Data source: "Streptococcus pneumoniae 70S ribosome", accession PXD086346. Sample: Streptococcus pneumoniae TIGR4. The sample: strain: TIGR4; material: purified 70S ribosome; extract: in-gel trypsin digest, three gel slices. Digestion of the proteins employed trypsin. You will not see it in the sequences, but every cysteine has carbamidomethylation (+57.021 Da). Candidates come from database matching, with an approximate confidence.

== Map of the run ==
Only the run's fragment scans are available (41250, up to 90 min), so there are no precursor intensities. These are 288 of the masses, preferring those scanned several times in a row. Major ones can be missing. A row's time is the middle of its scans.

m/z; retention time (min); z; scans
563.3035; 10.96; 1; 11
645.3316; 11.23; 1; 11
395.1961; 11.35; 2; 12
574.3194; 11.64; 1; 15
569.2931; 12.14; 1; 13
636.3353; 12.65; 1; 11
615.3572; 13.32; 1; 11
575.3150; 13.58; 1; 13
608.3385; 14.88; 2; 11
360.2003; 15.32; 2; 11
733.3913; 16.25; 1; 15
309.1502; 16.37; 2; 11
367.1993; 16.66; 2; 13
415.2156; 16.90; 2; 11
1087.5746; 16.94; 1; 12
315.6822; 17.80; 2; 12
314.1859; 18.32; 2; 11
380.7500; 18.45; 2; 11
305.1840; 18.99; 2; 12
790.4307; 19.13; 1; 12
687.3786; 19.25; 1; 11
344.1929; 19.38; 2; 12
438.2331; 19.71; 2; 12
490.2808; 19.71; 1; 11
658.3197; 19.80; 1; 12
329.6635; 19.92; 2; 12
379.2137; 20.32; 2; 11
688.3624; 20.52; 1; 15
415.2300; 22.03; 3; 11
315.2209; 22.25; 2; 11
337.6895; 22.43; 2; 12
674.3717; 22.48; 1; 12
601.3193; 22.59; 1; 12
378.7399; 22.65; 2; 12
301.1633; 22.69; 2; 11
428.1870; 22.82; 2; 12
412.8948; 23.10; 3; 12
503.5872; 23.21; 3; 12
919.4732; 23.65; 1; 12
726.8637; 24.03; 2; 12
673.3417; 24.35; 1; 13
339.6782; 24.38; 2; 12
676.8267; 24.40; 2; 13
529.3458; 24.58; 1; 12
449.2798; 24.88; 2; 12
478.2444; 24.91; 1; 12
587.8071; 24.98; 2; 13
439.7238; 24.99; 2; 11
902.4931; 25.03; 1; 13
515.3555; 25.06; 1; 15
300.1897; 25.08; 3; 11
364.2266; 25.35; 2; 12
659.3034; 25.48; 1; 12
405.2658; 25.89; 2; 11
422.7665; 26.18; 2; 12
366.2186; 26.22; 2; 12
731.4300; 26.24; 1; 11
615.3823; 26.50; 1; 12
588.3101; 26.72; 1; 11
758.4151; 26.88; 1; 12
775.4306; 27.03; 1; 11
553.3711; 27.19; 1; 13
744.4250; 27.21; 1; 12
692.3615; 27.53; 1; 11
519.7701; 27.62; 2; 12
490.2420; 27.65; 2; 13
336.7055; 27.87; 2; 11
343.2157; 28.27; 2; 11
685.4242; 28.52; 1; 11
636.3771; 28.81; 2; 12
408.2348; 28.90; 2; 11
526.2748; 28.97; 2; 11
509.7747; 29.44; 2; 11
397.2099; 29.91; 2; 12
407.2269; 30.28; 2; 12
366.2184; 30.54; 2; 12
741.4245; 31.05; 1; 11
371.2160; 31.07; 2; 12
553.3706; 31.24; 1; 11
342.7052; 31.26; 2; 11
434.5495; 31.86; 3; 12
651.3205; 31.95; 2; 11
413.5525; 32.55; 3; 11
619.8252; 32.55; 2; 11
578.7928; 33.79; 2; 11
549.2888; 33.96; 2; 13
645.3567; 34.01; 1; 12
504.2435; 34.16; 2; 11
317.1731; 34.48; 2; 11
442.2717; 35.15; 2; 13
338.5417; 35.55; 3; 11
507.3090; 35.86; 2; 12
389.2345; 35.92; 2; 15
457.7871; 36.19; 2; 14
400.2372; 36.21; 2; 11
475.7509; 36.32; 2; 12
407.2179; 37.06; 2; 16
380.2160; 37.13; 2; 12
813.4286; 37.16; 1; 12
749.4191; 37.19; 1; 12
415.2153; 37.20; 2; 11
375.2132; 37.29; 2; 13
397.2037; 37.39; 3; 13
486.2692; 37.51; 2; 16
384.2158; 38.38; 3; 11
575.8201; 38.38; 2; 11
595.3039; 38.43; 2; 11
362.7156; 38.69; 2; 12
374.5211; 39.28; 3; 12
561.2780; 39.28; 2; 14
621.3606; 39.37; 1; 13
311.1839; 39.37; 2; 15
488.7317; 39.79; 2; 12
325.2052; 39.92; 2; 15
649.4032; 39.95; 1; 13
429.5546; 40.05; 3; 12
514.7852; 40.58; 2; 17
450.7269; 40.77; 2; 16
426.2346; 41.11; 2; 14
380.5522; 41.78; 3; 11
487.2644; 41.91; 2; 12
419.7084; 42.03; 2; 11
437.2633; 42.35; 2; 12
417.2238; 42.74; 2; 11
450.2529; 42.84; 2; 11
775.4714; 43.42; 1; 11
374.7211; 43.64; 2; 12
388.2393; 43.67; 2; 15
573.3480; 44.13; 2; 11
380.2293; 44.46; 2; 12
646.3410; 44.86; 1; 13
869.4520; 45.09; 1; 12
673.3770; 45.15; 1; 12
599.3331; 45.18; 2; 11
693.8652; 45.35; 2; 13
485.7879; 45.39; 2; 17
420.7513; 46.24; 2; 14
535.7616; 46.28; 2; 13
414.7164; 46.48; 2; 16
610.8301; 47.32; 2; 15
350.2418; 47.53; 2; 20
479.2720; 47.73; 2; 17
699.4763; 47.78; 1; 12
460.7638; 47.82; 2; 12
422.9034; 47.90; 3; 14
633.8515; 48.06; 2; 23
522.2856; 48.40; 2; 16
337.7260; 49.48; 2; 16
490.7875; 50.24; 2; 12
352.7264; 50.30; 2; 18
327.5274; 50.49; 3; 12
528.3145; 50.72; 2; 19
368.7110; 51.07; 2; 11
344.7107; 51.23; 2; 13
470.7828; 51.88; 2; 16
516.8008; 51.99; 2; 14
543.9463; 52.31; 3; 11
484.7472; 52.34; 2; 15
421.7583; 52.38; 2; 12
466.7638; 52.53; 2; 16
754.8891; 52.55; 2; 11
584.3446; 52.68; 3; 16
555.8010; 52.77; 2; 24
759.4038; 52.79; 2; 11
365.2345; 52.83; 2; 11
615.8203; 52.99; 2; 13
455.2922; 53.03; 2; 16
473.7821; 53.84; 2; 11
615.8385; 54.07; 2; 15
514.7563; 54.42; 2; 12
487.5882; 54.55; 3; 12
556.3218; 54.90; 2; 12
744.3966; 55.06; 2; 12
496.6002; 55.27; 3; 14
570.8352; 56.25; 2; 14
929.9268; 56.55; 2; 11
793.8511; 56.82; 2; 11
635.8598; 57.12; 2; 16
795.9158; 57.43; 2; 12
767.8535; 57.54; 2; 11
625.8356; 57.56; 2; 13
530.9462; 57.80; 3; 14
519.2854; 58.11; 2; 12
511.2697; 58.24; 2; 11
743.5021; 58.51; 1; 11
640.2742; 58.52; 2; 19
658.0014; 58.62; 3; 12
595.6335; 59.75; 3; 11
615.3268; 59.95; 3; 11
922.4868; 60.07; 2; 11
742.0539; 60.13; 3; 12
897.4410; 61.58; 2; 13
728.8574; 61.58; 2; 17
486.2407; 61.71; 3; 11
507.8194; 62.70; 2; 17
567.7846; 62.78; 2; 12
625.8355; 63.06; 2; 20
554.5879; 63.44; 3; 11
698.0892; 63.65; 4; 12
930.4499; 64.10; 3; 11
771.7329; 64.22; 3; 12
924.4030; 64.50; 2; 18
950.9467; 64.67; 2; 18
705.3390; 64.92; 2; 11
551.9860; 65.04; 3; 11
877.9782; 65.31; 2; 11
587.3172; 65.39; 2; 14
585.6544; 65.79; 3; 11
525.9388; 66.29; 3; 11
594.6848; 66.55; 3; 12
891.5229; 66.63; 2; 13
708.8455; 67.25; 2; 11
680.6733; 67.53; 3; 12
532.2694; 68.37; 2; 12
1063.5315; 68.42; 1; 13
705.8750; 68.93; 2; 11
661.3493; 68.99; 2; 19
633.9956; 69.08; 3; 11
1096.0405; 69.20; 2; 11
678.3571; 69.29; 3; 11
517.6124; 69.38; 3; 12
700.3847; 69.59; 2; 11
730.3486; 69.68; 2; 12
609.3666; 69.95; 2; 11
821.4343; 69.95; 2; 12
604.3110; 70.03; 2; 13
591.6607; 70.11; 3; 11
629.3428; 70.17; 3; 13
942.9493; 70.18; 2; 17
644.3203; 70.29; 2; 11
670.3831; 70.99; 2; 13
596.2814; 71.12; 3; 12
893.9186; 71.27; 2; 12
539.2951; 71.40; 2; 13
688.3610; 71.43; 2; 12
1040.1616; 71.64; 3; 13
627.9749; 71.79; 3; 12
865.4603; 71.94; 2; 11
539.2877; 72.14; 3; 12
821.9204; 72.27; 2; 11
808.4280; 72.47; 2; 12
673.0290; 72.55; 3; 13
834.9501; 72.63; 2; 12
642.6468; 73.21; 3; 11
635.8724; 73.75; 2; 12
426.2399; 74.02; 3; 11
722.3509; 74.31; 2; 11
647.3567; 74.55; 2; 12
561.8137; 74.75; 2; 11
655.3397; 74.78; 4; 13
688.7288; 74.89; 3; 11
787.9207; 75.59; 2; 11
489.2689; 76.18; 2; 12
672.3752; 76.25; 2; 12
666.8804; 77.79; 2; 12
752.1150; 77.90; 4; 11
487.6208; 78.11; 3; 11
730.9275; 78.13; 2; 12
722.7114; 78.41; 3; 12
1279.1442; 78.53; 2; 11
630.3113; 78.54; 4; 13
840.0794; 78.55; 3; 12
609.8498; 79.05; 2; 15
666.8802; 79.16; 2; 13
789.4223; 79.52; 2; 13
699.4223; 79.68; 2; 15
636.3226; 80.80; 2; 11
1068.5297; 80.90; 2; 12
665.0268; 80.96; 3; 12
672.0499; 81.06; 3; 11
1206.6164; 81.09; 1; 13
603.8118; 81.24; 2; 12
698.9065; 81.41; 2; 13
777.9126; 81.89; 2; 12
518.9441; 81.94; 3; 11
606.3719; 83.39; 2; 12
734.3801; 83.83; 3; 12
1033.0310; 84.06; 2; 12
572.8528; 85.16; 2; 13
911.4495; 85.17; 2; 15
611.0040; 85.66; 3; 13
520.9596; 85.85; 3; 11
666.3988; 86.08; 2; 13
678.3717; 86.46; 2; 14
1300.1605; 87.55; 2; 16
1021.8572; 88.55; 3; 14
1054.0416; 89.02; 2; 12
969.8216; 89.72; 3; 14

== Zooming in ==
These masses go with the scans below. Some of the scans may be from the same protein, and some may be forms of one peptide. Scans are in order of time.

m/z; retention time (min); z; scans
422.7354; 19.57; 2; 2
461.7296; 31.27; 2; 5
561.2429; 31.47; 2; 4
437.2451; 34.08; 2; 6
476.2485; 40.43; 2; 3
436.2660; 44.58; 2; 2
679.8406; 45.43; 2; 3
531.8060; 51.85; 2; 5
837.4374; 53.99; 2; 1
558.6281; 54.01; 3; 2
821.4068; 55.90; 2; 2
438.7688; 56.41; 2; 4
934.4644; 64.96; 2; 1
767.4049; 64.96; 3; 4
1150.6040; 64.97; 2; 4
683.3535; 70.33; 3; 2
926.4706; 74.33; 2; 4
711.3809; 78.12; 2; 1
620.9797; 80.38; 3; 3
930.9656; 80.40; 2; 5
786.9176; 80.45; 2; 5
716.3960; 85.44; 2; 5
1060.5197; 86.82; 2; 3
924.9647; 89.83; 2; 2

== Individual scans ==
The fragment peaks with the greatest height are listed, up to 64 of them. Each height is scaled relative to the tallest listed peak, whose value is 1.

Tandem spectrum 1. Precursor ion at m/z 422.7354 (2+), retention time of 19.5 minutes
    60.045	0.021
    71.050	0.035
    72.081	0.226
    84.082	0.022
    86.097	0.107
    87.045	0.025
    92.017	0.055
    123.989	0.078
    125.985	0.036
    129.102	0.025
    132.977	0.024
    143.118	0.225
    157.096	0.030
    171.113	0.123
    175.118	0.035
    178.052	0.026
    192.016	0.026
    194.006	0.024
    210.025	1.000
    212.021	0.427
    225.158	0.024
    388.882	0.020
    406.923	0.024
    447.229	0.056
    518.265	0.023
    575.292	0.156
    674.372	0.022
Candidate sequences: {"GLVGAGTNR": "confident"}
Protein: Phosphoglucomutase (pgm, A0A0H2UQR8)
Ion assignments: 72.081 = imm. V, 86.097 = imm. L/I, 143.118 = a2, 171.113 = b2, 175.118 = y1, 447.229 = y4, 518.265 = y5, 575.292 = y6

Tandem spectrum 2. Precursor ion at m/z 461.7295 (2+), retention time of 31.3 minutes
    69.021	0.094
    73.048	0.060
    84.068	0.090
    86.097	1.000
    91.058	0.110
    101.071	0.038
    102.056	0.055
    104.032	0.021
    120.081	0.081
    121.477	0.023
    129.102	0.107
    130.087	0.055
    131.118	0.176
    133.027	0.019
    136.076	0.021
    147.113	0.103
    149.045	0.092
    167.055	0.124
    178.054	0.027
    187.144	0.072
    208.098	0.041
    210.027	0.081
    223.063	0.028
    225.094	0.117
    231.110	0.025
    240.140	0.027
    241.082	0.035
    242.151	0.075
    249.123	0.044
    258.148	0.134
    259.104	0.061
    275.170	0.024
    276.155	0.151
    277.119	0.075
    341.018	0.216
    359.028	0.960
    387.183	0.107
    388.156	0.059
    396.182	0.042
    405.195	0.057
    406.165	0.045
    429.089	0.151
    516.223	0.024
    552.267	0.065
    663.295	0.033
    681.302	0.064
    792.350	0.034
Candidate sequences: {"IQEFEEK": "confident"}
Protein: Phosphoglucomutase (pgm, A0A0H2UQR8)
Ion assignments: 86.097 = imm. L/I, 101.071 = imm. Q, 102.056 = imm. E, 120.081 = imm. F, 129.102 = y1-H2O, 130.087 = y1-NH3, 147.113 = y1, 242.151 = b2, 258.148 = y2-H2O, 276.155 = y2, 387.183 = y3-H2O, 396.182 = y6-H2O^2+, 405.195 = y3, 552.267 = y4, 663.295 = y5-H2O, 681.302 = y5, 792.350 = y6-NH3

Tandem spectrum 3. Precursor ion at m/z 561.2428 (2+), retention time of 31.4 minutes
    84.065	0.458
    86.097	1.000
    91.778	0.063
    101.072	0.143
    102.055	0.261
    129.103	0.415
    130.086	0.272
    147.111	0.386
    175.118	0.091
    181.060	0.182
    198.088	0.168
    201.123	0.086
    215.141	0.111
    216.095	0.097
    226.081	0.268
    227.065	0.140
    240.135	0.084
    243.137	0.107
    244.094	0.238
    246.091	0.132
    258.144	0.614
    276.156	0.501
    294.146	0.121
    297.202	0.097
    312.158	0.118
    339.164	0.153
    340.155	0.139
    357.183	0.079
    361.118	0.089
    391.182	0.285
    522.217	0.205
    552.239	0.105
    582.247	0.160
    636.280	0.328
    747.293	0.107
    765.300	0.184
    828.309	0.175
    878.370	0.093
Candidate sequences: {"QDLENMDEK": "confident"}
Protein: Phosphoglucomutase (pgm, A0A0H2UQR8)
Ion assignments: 86.097 = imm. L/I, 101.072 = a1, 102.055 = imm. E, 129.103 = y1-H2O, 130.086 = y1-NH3, 147.111 = y1, 216.095 = a2, 226.081 = b2-H2O, 227.065 = b2-NH3, 244.094 = b2, 246.091 = internal-NM, 258.144 = y2-H2O, 276.156 = y2, 339.164 = b3-H2O, 340.155 = b3-NH3, 357.183 = b3, 361.118 = internal-NMD, 391.182 = y3, 522.217 = y4, 552.239 = precursor-H2O^2+, 582.247 = b5-H2O, 747.293 = y6-H2O, 765.300 = y6, 828.309 = b7-H2O

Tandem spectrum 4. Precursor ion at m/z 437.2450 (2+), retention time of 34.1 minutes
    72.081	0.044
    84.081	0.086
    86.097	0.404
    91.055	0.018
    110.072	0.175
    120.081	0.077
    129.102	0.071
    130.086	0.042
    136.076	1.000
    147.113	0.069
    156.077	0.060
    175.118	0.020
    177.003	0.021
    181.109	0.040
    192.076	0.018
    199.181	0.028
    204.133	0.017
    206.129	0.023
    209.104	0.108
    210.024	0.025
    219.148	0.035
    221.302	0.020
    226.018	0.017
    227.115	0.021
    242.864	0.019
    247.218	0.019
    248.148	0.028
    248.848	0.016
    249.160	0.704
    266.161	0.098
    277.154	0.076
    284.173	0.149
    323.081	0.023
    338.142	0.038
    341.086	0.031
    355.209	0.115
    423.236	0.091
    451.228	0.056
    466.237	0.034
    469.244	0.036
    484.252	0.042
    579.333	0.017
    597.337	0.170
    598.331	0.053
Candidate sequences: {"YILEAHK": "confident"}
Protein: Phosphoglucomutase (pgm, A0A0H2UQR8)
Ion assignments: 84.081 = imm. K-NH3, 86.097 = imm. L/I, 110.072 = imm. H, 129.102 = y1-H2O, 130.086 = y1-NH3, 136.076 = imm. Y, 147.113 = y1, 181.109 = internal-AH-CO, 209.104 = internal-AH, 249.160 = a2, 266.161 = y2-H2O, 277.154 = b2, 284.173 = y2, 355.209 = y3, 451.228 = internal-LEAH, 466.237 = y4-H2O, 484.252 = y4, 579.333 = y5-H2O, 597.337 = y5

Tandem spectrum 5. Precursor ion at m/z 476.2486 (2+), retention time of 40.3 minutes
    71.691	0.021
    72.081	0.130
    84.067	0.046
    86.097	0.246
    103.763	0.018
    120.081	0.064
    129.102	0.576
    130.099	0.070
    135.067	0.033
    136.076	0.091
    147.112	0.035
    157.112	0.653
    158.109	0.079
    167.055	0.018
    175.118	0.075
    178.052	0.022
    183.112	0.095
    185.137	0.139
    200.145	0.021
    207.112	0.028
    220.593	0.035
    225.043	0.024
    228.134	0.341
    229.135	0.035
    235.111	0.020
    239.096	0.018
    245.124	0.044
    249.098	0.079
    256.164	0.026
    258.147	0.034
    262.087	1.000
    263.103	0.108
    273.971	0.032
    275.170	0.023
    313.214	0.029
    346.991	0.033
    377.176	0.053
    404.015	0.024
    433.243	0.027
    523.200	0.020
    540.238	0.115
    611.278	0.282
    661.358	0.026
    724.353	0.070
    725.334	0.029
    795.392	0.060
Candidate sequences: {"GVAIAYDSR": "confident"}
Protein: Phosphoglucomutase (pgm, A0A0H2UQR8)
Ion assignments: 72.081 = imm. V, 86.097 = imm. L/I, 129.102 = a2, 136.076 = imm. Y, 175.118 = y1, 228.134 = b3, 229.135 = b3 M+1, 245.124 = y2-NH3, 256.164 = internal-AIA, 377.176 = y3, 540.238 = y4, 611.278 = y5, 724.353 = y6, 795.392 = y7

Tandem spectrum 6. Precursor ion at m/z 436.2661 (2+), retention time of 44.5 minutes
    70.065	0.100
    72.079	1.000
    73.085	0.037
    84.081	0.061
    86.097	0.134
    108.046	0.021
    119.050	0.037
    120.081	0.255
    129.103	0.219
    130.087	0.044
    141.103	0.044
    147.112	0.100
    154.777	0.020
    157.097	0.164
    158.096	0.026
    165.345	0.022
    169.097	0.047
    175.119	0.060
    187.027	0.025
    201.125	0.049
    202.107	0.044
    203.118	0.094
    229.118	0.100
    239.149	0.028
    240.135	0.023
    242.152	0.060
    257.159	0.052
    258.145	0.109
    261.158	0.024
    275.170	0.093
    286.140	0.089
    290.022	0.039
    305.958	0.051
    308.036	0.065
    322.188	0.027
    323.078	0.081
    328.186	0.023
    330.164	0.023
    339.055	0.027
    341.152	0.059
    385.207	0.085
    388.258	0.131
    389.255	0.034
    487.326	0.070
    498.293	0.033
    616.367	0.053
Candidate sequences: {"VGVEVLQK": "confident"}
Protein: Phosphoglucomutase (pgm, A0A0H2UQR8)
Ion assignments: 72.079 = imm. V, 84.081 = imm. K-NH3, 86.097 = imm. L/I, 129.103 = a2, 130.087 = y1-NH3, 147.112 = y1, 157.097 = b2, 201.125 = internal-VE-CO, 229.118 = internal-VE, 242.152 = internal-LQ, 257.159 = y2-H2O, 258.145 = y2-NH3, 275.170 = y2, 286.140 = internal-GVE, 328.186 = internal-VEV, 385.207 = b4, 388.258 = y3, 487.326 = y4, 616.367 = y5

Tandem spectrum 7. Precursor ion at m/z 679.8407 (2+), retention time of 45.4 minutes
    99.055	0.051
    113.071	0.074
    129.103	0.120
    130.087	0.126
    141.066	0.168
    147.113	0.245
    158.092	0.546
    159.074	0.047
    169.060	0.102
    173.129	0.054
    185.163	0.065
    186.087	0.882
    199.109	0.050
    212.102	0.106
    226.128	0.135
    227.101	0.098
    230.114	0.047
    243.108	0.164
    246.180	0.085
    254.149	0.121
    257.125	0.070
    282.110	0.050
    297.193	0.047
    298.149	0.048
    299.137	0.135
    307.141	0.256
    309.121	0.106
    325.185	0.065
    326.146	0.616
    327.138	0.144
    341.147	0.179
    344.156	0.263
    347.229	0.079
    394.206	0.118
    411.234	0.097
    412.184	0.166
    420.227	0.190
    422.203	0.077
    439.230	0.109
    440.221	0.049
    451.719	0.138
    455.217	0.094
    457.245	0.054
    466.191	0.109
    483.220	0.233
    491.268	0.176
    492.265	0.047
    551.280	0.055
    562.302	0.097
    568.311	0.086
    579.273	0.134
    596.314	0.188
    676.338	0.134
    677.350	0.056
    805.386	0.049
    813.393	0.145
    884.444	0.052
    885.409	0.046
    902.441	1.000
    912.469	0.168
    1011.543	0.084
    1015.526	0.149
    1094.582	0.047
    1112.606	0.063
Candidate sequences: {"NAGTLPENAALCK": "confident"}
Protein: Phosphoglucomutase (pgm, A0A0H2UQR8)
Ion assignments: 129.103 = y1-H2O, 130.087 = y1-NH3, 147.113 = y1, 158.092 = a2, 169.060 = b2-NH3, 186.087 = b2, 199.109 = internal-PE-CO, 212.102 = internal-AGT-H2O, 227.101 = internal-PE, 230.114 = internal-AGT, 243.108 = b3, 257.125 = internal-NAA, 307.141 = y2, 326.146 = b4-H2O, 341.147 = internal-PEN, 344.156 = b4, 412.184 = internal-PENA, 420.227 = y3, 439.230 = b5-H2O, 451.719 = y8^2+, 457.245 = b5, 483.220 = internal-PENAA, 491.268 = y4, 562.302 = y5, 676.338 = y6, 805.386 = y7, 885.409 = y8-NH3, 902.441 = y8, 1015.526 = y9

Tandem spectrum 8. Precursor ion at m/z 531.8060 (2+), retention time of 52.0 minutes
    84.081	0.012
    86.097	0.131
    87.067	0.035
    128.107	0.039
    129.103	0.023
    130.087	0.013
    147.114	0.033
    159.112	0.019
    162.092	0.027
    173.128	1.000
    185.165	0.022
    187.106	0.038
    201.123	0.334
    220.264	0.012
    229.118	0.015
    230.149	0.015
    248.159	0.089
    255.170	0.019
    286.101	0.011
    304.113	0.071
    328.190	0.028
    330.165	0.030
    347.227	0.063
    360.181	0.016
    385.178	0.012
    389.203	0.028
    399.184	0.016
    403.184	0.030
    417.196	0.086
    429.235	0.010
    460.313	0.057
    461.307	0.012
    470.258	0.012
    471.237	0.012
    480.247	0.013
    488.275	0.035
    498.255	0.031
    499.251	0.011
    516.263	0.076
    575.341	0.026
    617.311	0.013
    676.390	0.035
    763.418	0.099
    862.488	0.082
Candidate sequences: {"SIVSTDLVTK": "confident"}
Protein: Phosphoglucomutase (pgm, A0A0H2UQR8)
Ion assignments: 84.081 = imm. K-NH3, 86.097 = imm. L/I, 129.103 = y1-H2O, 130.087 = y1-NH3, 147.114 = y1, 159.112 = internal-VS-CO, 173.128 = a2, 187.106 = internal-VS, 201.123 = b2, 229.118 = internal-DL, 230.149 = y2-H2O, 248.159 = y2, 286.101 = internal-STD-H2O, 304.113 = internal-STD, 330.165 = internal-TDL, 347.227 = y3, 403.184 = internal-VSTD, 417.196 = internal-STDL, 429.235 = internal-TDLV, 460.313 = y4, 470.258 = b5-H2O, 488.275 = b5, 575.341 = y5, 676.390 = y6, 763.418 = y7, 862.488 = y8

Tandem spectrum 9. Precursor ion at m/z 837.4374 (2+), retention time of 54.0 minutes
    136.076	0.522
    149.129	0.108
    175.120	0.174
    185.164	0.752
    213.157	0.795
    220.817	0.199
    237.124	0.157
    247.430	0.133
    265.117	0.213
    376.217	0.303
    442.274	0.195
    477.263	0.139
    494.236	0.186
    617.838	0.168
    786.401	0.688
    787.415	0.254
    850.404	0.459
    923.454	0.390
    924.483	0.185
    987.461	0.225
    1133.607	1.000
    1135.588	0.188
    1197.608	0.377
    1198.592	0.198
Candidate sequences: {"IVYTPLHGTGEM[Oxidation]LAR": "probable"}
Protein: Phosphoglucomutase (pgm, A0A0H2UQR8)
Ion assignments: 136.076 = imm. Y, 175.120 = y1, 185.164 = a2, 213.157 = b2, 237.124 = internal-YT-CO, 265.117 = internal-YT, 376.217 = b3, 442.274 = y4-CH4SO, 477.263 = b4, 494.236 = y9^2+, 786.401 = y8-CH4SO, 850.404 = y8, 987.461 = y9, 1133.607 = y11-CH4SO, 1197.608 = y11

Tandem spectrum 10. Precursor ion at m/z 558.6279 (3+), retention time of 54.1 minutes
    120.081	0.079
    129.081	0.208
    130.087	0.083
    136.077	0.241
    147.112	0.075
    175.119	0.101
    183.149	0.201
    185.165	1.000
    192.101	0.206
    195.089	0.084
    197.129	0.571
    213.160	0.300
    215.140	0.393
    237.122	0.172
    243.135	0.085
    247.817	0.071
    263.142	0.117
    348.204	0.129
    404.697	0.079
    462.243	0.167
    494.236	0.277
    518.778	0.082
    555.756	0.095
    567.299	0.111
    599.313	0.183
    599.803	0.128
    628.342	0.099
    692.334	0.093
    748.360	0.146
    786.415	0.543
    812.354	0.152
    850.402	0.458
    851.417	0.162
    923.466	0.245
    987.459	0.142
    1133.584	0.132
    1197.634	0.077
The same neutral mass as scan 9, at another charge and at about the same time. Shared peaks include that scan's b2, y1, y8, y9 and y9^2+.
Candidate sequences: {"IVYTPLHGTGEM[Oxidation]LAR": "probable"}
Protein: Phosphoglucomutase (pgm, A0A0H2UQR8)
Ion assignments: 136.077 = imm. Y, 175.119 = y1, 185.165 = a2, 213.160 = b2, 348.204 = internal-PLH, 494.236 = y9^2+, 599.313 = y11^2+, 628.342 = y6-CH4SO, 692.334 = y6, 850.402 = y8, 923.466 = y9-CH4SO, 987.459 = y9

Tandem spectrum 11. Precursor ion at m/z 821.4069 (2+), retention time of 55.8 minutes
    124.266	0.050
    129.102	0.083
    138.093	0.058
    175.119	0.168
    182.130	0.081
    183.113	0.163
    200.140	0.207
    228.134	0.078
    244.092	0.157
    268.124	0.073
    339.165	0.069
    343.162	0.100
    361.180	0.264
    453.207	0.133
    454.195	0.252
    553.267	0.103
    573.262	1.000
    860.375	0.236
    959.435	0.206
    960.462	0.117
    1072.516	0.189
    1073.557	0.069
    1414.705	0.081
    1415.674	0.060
Candidate sequences: {"QVGADVLVATDPDADR": "probable"}
Protein: Phosphoglucomutase (pgm, A0A0H2UQR8)
Ion assignments: 175.119 = y1, 200.140 = a2, 228.134 = b2, 244.092 = internal-GAD, 339.165 = b4-NH3, 343.162 = internal-VGAD, 361.180 = y3, 453.207 = b5-H2O, 454.195 = b5-NH3, 553.267 = b6-NH3, 573.262 = y5, 860.375 = y8, 959.435 = y9, 1072.516 = y10, 1414.705 = y14

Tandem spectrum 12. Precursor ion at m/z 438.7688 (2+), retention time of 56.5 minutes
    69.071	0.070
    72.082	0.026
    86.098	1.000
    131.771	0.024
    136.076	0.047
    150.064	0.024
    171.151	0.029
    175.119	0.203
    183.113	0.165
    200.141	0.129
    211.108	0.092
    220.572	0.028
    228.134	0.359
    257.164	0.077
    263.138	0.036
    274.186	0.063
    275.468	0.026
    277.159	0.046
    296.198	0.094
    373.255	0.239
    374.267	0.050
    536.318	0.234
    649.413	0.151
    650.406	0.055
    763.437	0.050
Candidate sequences: {"INIYVVR": "confident"}
Protein: Phosphoglucomutase (pgm, A0A0H2UQR8)
Ion assignments: 72.082 = imm. V, 86.098 = imm. L/I, 136.076 = imm. Y, 175.119 = y1, 200.141 = a2, 211.108 = b2-NH3, 228.134 = b2, 257.164 = y2-NH3, 263.138 = internal-YV, 274.186 = y2, 373.255 = y3, 536.318 = y4, 649.413 = y5, 763.437 = y6

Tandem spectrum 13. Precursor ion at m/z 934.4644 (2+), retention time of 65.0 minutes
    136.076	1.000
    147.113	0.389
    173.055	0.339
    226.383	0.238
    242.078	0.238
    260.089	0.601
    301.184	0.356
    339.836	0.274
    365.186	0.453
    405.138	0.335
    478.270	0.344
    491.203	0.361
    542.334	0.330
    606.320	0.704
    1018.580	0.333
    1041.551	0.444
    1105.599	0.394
Candidate sequences: {"DGSYLNLSGNQIGAIM[Oxidation]AK": "probable"}
Protein: Phosphoglucomutase (pgm, A0A0H2UQR8)
Ion assignments: 136.076 = imm. Y, 147.113 = y1, 173.055 = b2, 242.078 = b3-H2O, 260.089 = b3, 365.186 = y3, 405.138 = b4-H2O, 478.270 = y4, 542.334 = y6-CH4SO, 606.320 = y6

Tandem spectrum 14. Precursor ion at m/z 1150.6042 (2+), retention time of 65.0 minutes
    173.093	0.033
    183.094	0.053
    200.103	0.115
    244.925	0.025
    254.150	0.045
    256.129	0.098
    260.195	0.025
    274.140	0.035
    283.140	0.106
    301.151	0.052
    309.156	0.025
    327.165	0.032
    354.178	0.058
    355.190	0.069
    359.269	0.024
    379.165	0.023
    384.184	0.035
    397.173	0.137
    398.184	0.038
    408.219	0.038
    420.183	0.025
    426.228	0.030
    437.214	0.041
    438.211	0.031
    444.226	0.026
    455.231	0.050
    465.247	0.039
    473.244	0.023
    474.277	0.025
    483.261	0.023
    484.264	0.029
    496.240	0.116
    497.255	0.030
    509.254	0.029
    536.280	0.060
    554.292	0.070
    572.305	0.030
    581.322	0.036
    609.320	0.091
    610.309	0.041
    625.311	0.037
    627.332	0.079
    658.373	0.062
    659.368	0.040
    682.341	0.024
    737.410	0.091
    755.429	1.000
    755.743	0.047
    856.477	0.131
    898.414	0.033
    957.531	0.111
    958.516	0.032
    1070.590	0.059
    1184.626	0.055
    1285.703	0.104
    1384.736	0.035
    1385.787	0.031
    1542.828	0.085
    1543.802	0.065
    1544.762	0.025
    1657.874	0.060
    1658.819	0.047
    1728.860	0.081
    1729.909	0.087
Candidate sequences: {"AQTATVADGTVTNLTTPPSDVLK": "confident"}
Protein: Phosphoglucomutase (pgm, A0A0H2UQR8)
Ion assignments: 173.093 = internal-TA, 200.103 = b2, 256.129 = internal-TAT-H2O, 260.195 = y2, 274.140 = internal-TAT, 283.140 = b3-H2O, 301.151 = b3, 354.178 = b4-H2O, 359.269 = y3, 397.173 = internal-PPSD, 455.231 = b5-H2O, 473.244 = b5, 496.240 = internal-PPSDV, 554.292 = b6-H2O, 572.305 = b6, 609.320 = internal-PPSDVL, 658.373 = y6, 737.410 = y7-H2O, 755.429 = y7, 856.477 = y8, 898.414 = b10-H2O, 957.531 = y9, 1070.590 = y10, 1285.703 = y12, 1542.828 = y15, 1657.874 = y16

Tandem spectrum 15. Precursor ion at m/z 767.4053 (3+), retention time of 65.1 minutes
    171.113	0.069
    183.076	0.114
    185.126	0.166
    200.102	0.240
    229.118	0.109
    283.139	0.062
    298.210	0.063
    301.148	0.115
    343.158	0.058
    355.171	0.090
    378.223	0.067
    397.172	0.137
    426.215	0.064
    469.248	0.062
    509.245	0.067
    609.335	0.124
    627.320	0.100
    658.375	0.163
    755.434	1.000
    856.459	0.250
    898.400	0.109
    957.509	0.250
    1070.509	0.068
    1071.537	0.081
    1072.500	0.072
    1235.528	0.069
The same neutral mass as scan 14, in a different charge state and at about the same time. Recurring here: that scan's b2, b3, y6, y7 and y8.
Candidate sequences: {"AQTATVADGTVTNLTTPPSDVLK": "possible"}
Protein: Phosphoglucomutase (pgm, A0A0H2UQR8), if the peptide is right
Ion assignments: 171.113 = internal-VA, 183.076 = b2-NH3, 200.102 = b2, 283.139 = b3-H2O, 301.148 = b3, 343.158 = internal-VADG, 378.223 = y7^2+, 397.172 = internal-PPSD, 658.375 = y6, 755.434 = y7, 856.459 = y8, 957.509 = y9

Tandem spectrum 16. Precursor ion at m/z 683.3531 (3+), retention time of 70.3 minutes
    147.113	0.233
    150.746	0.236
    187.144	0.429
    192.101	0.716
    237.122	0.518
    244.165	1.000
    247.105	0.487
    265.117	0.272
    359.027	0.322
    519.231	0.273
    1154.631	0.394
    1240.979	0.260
Candidate sequences: {"YTLADGSWIAVRPSGTEPK": "possible"}
Protein: Phosphoglucomutase (pgm, A0A0H2UQR8), if the peptide is right
Ion assignments: 147.113 = y1, 237.122 = a2, 244.165 = y2, 247.105 = b2-H2O, 265.117 = b2, 1154.631 = y11

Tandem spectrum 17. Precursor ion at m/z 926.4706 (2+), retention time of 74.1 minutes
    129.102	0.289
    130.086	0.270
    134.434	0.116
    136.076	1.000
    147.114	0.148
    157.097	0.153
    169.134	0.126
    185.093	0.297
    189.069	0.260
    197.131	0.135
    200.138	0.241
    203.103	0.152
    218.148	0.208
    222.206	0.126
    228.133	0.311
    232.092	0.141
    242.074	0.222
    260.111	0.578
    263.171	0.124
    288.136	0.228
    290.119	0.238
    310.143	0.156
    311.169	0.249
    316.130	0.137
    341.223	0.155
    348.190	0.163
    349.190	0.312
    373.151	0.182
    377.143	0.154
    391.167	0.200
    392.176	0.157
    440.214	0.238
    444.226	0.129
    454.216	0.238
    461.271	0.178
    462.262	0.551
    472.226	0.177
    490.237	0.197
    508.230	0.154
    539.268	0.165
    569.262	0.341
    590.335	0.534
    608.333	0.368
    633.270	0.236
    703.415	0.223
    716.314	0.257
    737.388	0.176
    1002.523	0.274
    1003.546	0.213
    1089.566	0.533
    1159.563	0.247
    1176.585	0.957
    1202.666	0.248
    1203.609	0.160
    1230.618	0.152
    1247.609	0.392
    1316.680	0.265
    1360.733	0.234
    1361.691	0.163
Relative to scan 13, the neutral mass is about 15.99 Da lighter. The peaks in common include scan 13's y1. Shifted by that mass: scan 13's y3 to 349.190, y6 to 590.335.
Candidate sequences: {"DGSYLNLSGNQIGAIMAK": "confident"}
Protein: Phosphoglucomutase (pgm, A0A0H2UQR8)
Ion assignments: 129.102 = y1-H2O, 130.086 = y1-NH3, 136.076 = imm. Y, 147.114 = y1, 200.138 = y2-H2O, 218.148 = y2, 232.092 = a3, 242.074 = b3-H2O, 349.190 = y3, 590.335 = y6, 703.415 = y7, 1002.523 = y10, 1089.566 = y11, 1202.666 = y12, 1316.680 = y13

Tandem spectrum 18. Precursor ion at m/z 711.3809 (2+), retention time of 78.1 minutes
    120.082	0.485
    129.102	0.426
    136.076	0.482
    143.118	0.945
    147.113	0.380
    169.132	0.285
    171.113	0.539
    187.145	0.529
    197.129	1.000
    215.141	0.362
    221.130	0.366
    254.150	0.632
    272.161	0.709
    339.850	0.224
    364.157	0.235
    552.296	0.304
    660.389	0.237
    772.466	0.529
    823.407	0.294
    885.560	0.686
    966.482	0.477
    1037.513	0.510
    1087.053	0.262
Candidate sequences: {"GLTLADGIEEIYK": "confident"}
Protein: Phosphoglucomutase (pgm, A0A0H2UQR8)
Ion assignments: 129.102 = y1-H2O, 136.076 = imm. Y, 143.118 = a2, 147.113 = y1, 171.113 = b2, 254.150 = b3-H2O, 272.161 = b3, 552.296 = y4, 966.482 = y8, 1037.513 = y9

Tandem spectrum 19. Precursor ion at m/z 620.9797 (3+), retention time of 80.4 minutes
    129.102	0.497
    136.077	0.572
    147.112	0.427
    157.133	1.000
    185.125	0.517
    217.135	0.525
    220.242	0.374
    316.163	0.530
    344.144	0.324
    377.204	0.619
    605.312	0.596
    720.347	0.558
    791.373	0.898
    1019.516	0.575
Candidate sequences: {"AIENPFAVEVADVETEK": "probable"}
Protein: Phosphoglucomutase (pgm, A0A0H2UQR8)
Ion assignments: 129.102 = y1-H2O, 147.112 = y1, 157.133 = a2, 185.125 = b2, 316.163 = internal-PFA, 344.144 = internal-DVE, 377.204 = y3, 605.312 = y5, 720.347 = y6, 791.373 = y7

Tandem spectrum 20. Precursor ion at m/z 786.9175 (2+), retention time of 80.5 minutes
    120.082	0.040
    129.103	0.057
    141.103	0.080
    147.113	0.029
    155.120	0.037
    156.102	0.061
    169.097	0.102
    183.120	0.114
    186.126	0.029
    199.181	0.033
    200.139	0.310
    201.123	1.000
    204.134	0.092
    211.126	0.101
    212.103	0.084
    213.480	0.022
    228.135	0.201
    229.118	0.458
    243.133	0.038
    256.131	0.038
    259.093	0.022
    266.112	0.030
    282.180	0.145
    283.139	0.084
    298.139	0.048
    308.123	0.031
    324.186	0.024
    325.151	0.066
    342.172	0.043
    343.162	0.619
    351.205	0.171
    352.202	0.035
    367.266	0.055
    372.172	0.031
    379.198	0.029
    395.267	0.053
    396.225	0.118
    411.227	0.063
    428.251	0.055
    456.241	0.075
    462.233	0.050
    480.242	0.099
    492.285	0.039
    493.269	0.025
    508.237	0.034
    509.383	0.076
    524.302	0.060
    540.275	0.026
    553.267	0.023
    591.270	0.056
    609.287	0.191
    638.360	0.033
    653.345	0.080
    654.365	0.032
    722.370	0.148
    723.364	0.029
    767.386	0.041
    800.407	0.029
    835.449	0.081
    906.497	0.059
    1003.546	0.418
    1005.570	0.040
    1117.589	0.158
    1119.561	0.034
Candidate sequences: {"DININPALIEEFGK": "confident"}
Protein: Phosphoglucomutase (pgm, A0A0H2UQR8)
Ion assignments: 120.082 = imm. F, 129.103 = y1-H2O, 141.103 = internal-PA-CO, 147.113 = y1, 169.097 = internal-PA, 200.139 = internal-IN-CO, 201.123 = a2, 204.134 = y2, 212.103 = internal-NP, 228.135 = internal-IN, 229.118 = b2, 243.133 = internal-IE, 259.093 = internal-EE, 282.180 = internal-PAL, 283.139 = internal-NPA, 325.151 = b3-H2O, 343.162 = b3, 351.205 = y3, 395.267 = internal-PALI, 396.225 = internal-INPA, 428.251 = a4, 456.241 = b4, 462.233 = y4-H2O, 480.242 = y4, 493.269 = y9-H2O^2+, 553.267 = b5-NH3, 591.270 = y5-H2O, 609.287 = y5, 653.345 = internal-PALIEE, 722.370 = y6, 835.449 = y7, 906.497 = y8, 1003.546 = y9, 1117.589 = y10

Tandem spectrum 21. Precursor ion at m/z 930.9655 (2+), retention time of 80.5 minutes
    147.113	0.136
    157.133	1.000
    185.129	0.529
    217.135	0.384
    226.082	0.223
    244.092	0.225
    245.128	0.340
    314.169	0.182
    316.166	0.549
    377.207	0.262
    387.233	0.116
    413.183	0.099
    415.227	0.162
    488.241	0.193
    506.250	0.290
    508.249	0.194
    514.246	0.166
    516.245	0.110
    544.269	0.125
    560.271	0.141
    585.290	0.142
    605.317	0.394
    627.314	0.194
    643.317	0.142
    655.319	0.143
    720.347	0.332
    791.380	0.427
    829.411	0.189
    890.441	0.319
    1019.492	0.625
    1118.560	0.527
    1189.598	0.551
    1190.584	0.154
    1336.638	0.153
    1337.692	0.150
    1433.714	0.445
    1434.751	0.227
The same neutral mass as scan 19, in a different charge state and at about the same time. Recurring here: scan 19's b2, y1, y3, y5, y6 and y7.
Candidate sequences: {"AIENPFAVEVADVETEK": "confident"}
Protein: Phosphoglucomutase (pgm, A0A0H2UQR8)
Ion assignments: 147.113 = y1, 157.133 = a2, 185.129 = b2, 217.135 = internal-PF-CO, 226.082 = internal-EN-H2O, 244.092 = internal-EN, 245.128 = internal-PF, 314.169 = b3, 316.166 = internal-PFA, 377.207 = y3, 488.241 = y4-H2O, 506.250 = y4, 508.249 = b5-NH3, 605.317 = y5, 655.319 = b6-NH3, 720.347 = y6, 791.380 = y7, 890.441 = y8, 1019.492 = y9, 1118.560 = y10, 1189.598 = y11, 1336.638 = y12, 1337.692 = b13-H2O, 1433.714 = y13

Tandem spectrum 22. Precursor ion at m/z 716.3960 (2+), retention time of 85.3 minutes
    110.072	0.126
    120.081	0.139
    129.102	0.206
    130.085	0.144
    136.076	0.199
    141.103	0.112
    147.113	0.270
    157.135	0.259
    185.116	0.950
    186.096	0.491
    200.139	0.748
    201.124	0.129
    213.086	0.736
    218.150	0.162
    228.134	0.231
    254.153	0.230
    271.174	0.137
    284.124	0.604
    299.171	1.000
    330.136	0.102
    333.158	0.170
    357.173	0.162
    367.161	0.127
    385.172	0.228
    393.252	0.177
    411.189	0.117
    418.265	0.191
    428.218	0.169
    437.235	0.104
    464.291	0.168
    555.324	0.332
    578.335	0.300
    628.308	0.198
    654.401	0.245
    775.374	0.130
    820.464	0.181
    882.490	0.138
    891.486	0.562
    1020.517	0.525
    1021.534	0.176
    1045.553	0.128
Candidate sequences: {"IANIEAEINAFVK": "confident"}
Protein: Phosphoglucomutase (pgm, A0A0H2UQR8)
Ion assignments: 120.081 = imm. F, 129.102 = y1-H2O, 130.085 = y1-NH3, 147.113 = y1, 157.135 = a2, 271.174 = a3, 299.171 = b3, 333.158 = internal-NAF, 393.252 = y3, 428.218 = internal-ANIE, 464.291 = y4, 578.335 = y5, 820.464 = y7, 891.486 = y8, 1020.517 = y9, 1021.534 = b10-H2O

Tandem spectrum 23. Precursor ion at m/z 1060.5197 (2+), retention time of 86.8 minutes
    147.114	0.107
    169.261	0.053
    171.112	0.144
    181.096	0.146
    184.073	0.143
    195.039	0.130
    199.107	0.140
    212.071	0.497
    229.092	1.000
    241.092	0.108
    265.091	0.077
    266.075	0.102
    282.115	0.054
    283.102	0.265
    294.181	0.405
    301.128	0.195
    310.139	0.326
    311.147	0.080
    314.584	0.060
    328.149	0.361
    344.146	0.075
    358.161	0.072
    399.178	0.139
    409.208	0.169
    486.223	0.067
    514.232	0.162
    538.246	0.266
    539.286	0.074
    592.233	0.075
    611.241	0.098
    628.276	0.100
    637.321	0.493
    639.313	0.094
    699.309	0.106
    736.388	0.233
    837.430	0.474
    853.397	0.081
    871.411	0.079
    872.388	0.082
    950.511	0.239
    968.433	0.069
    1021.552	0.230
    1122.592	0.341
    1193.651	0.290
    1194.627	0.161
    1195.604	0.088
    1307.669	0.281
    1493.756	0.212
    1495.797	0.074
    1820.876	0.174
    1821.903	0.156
Candidate sequences: {"NNAPTEWNATAITVVEDFK": "confident"}
Protein: Phosphoglucomutase (pgm, A0A0H2UQR8)
Ion assignments: 147.114 = y1, 171.112 = internal-PT-CO, 181.096 = internal-PT-H2O, 199.107 = internal-PT, 212.071 = b2-NH3, 229.092 = b2, 282.115 = b3-H2O, 283.102 = b3-NH3, 294.181 = y2, 301.128 = internal-WN, 310.139 = internal-PTE-H2O, 328.149 = internal-PTE, 344.146 = internal-VED, 409.208 = y3, 538.246 = y4, 637.321 = y5, 699.309 = internal-PTEWNA, 736.388 = y6, 837.430 = y7, 950.511 = y8, 1021.552 = y9, 1122.592 = y10, 1193.651 = y11, 1307.669 = y12, 1493.756 = y13, 1820.876 = y16

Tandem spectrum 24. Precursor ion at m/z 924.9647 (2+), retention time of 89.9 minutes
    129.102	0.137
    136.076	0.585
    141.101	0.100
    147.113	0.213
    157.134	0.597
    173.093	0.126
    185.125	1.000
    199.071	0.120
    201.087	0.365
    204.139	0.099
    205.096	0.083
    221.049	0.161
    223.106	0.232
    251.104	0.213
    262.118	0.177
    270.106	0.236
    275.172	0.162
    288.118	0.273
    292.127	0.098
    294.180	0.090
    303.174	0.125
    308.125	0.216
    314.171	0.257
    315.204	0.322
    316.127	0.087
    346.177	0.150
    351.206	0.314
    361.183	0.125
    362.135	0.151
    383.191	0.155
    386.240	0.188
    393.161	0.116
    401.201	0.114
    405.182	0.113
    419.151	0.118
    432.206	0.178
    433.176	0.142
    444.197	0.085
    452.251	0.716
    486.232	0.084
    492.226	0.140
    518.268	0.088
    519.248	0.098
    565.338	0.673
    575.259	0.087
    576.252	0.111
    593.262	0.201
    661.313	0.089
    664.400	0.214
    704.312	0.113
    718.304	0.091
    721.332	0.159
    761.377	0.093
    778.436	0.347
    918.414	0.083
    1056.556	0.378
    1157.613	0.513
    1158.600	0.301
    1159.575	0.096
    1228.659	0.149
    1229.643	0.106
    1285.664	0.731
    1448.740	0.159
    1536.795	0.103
Candidate sequences: {"IAESYGATMFNVLTGFK": "confident"}
Protein: Phosphoglucomutase (pgm, A0A0H2UQR8)
Ion assignments: 129.102 = y1-H2O, 136.076 = imm. Y, 147.113 = y1, 157.134 = a2, 173.093 = internal-AT, 185.125 = b2, 201.087 = internal-AE, 205.096 = internal-GF, 223.106 = internal-SY-CO, 251.104 = internal-SY, 262.118 = internal-FN, 288.118 = internal-AES, 292.127 = internal-YGA, 294.180 = y2, 308.125 = internal-SYG, 314.171 = b3, 351.206 = y3, 383.191 = b4-H2O, 393.161 = internal-MFN, 401.201 = b4, 452.251 = y4, 492.226 = internal-MFNV, 565.338 = y5, 664.400 = y6, 778.436 = y7, 1056.556 = y9, 1157.613 = y10, 1228.659 = y11, 1285.664 = y12, 1448.740 = y13

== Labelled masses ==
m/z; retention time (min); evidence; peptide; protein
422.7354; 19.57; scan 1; GLVGAGTNR; pgm
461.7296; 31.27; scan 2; IQEFEEK; pgm
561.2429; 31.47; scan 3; QDLENMDEK; pgm
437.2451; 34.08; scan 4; YILEAHK; pgm
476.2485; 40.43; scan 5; GVAIAYDSR; pgm
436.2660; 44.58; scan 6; VGVEVLQK; pgm
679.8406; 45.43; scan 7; NAGTLPENAALCK; pgm
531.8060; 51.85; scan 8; SIVSTDLVTK; pgm
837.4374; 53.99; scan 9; IVYTPLHGTGEM[Oxidation]LAR; pgm
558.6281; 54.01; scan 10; IVYTPLHGTGEM[Oxidation]LAR; pgm
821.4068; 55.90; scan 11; QVGADVLVATDPDADR; pgm
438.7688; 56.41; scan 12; INIYVVR; pgm
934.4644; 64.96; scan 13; DGSYLNLSGNQIGAIM[Oxidation]AK; pgm
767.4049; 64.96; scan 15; AQTATVADGTVTNLTTPPSDVLK (uncertain); pgm, if the peptide is right
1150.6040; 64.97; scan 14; AQTATVADGTVTNLTTPPSDVLK; pgm
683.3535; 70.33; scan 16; YTLADGSWIAVRPSGTEPK (uncertain); pgm, if the peptide is right
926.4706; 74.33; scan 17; DGSYLNLSGNQIGAIMAK; pgm
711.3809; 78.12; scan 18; GLTLADGIEEIYK; pgm
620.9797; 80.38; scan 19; AIENPFAVEVADVETEK; pgm
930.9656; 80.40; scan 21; AIENPFAVEVADVETEK; pgm
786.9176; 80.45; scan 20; DININPALIEEFGK; pgm
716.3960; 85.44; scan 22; IANIEAEINAFVK; pgm
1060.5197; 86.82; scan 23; NNAPTEWNATAITVVEDFK; pgm
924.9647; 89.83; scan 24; IAESYGATMFNVLTGFK; pgm

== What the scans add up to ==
- Scans 1, 2, 3, 4, 5, 6, 7, 8, 9, 10, 11, 12, 13, 14, 17, 18, 19, 20, 21, 22, 23 and 24: 19 peptides of Phosphoglucomutase (pgm, A0A0H2UQR8). These scans cover residues 22-30, 49-64, 85-93, 177-193, 215-228, 232-246, 293-381, 387-393, 437-449, 481-522 and 560-572 of its 572 residues. Scans 15 and 16 may belong here too.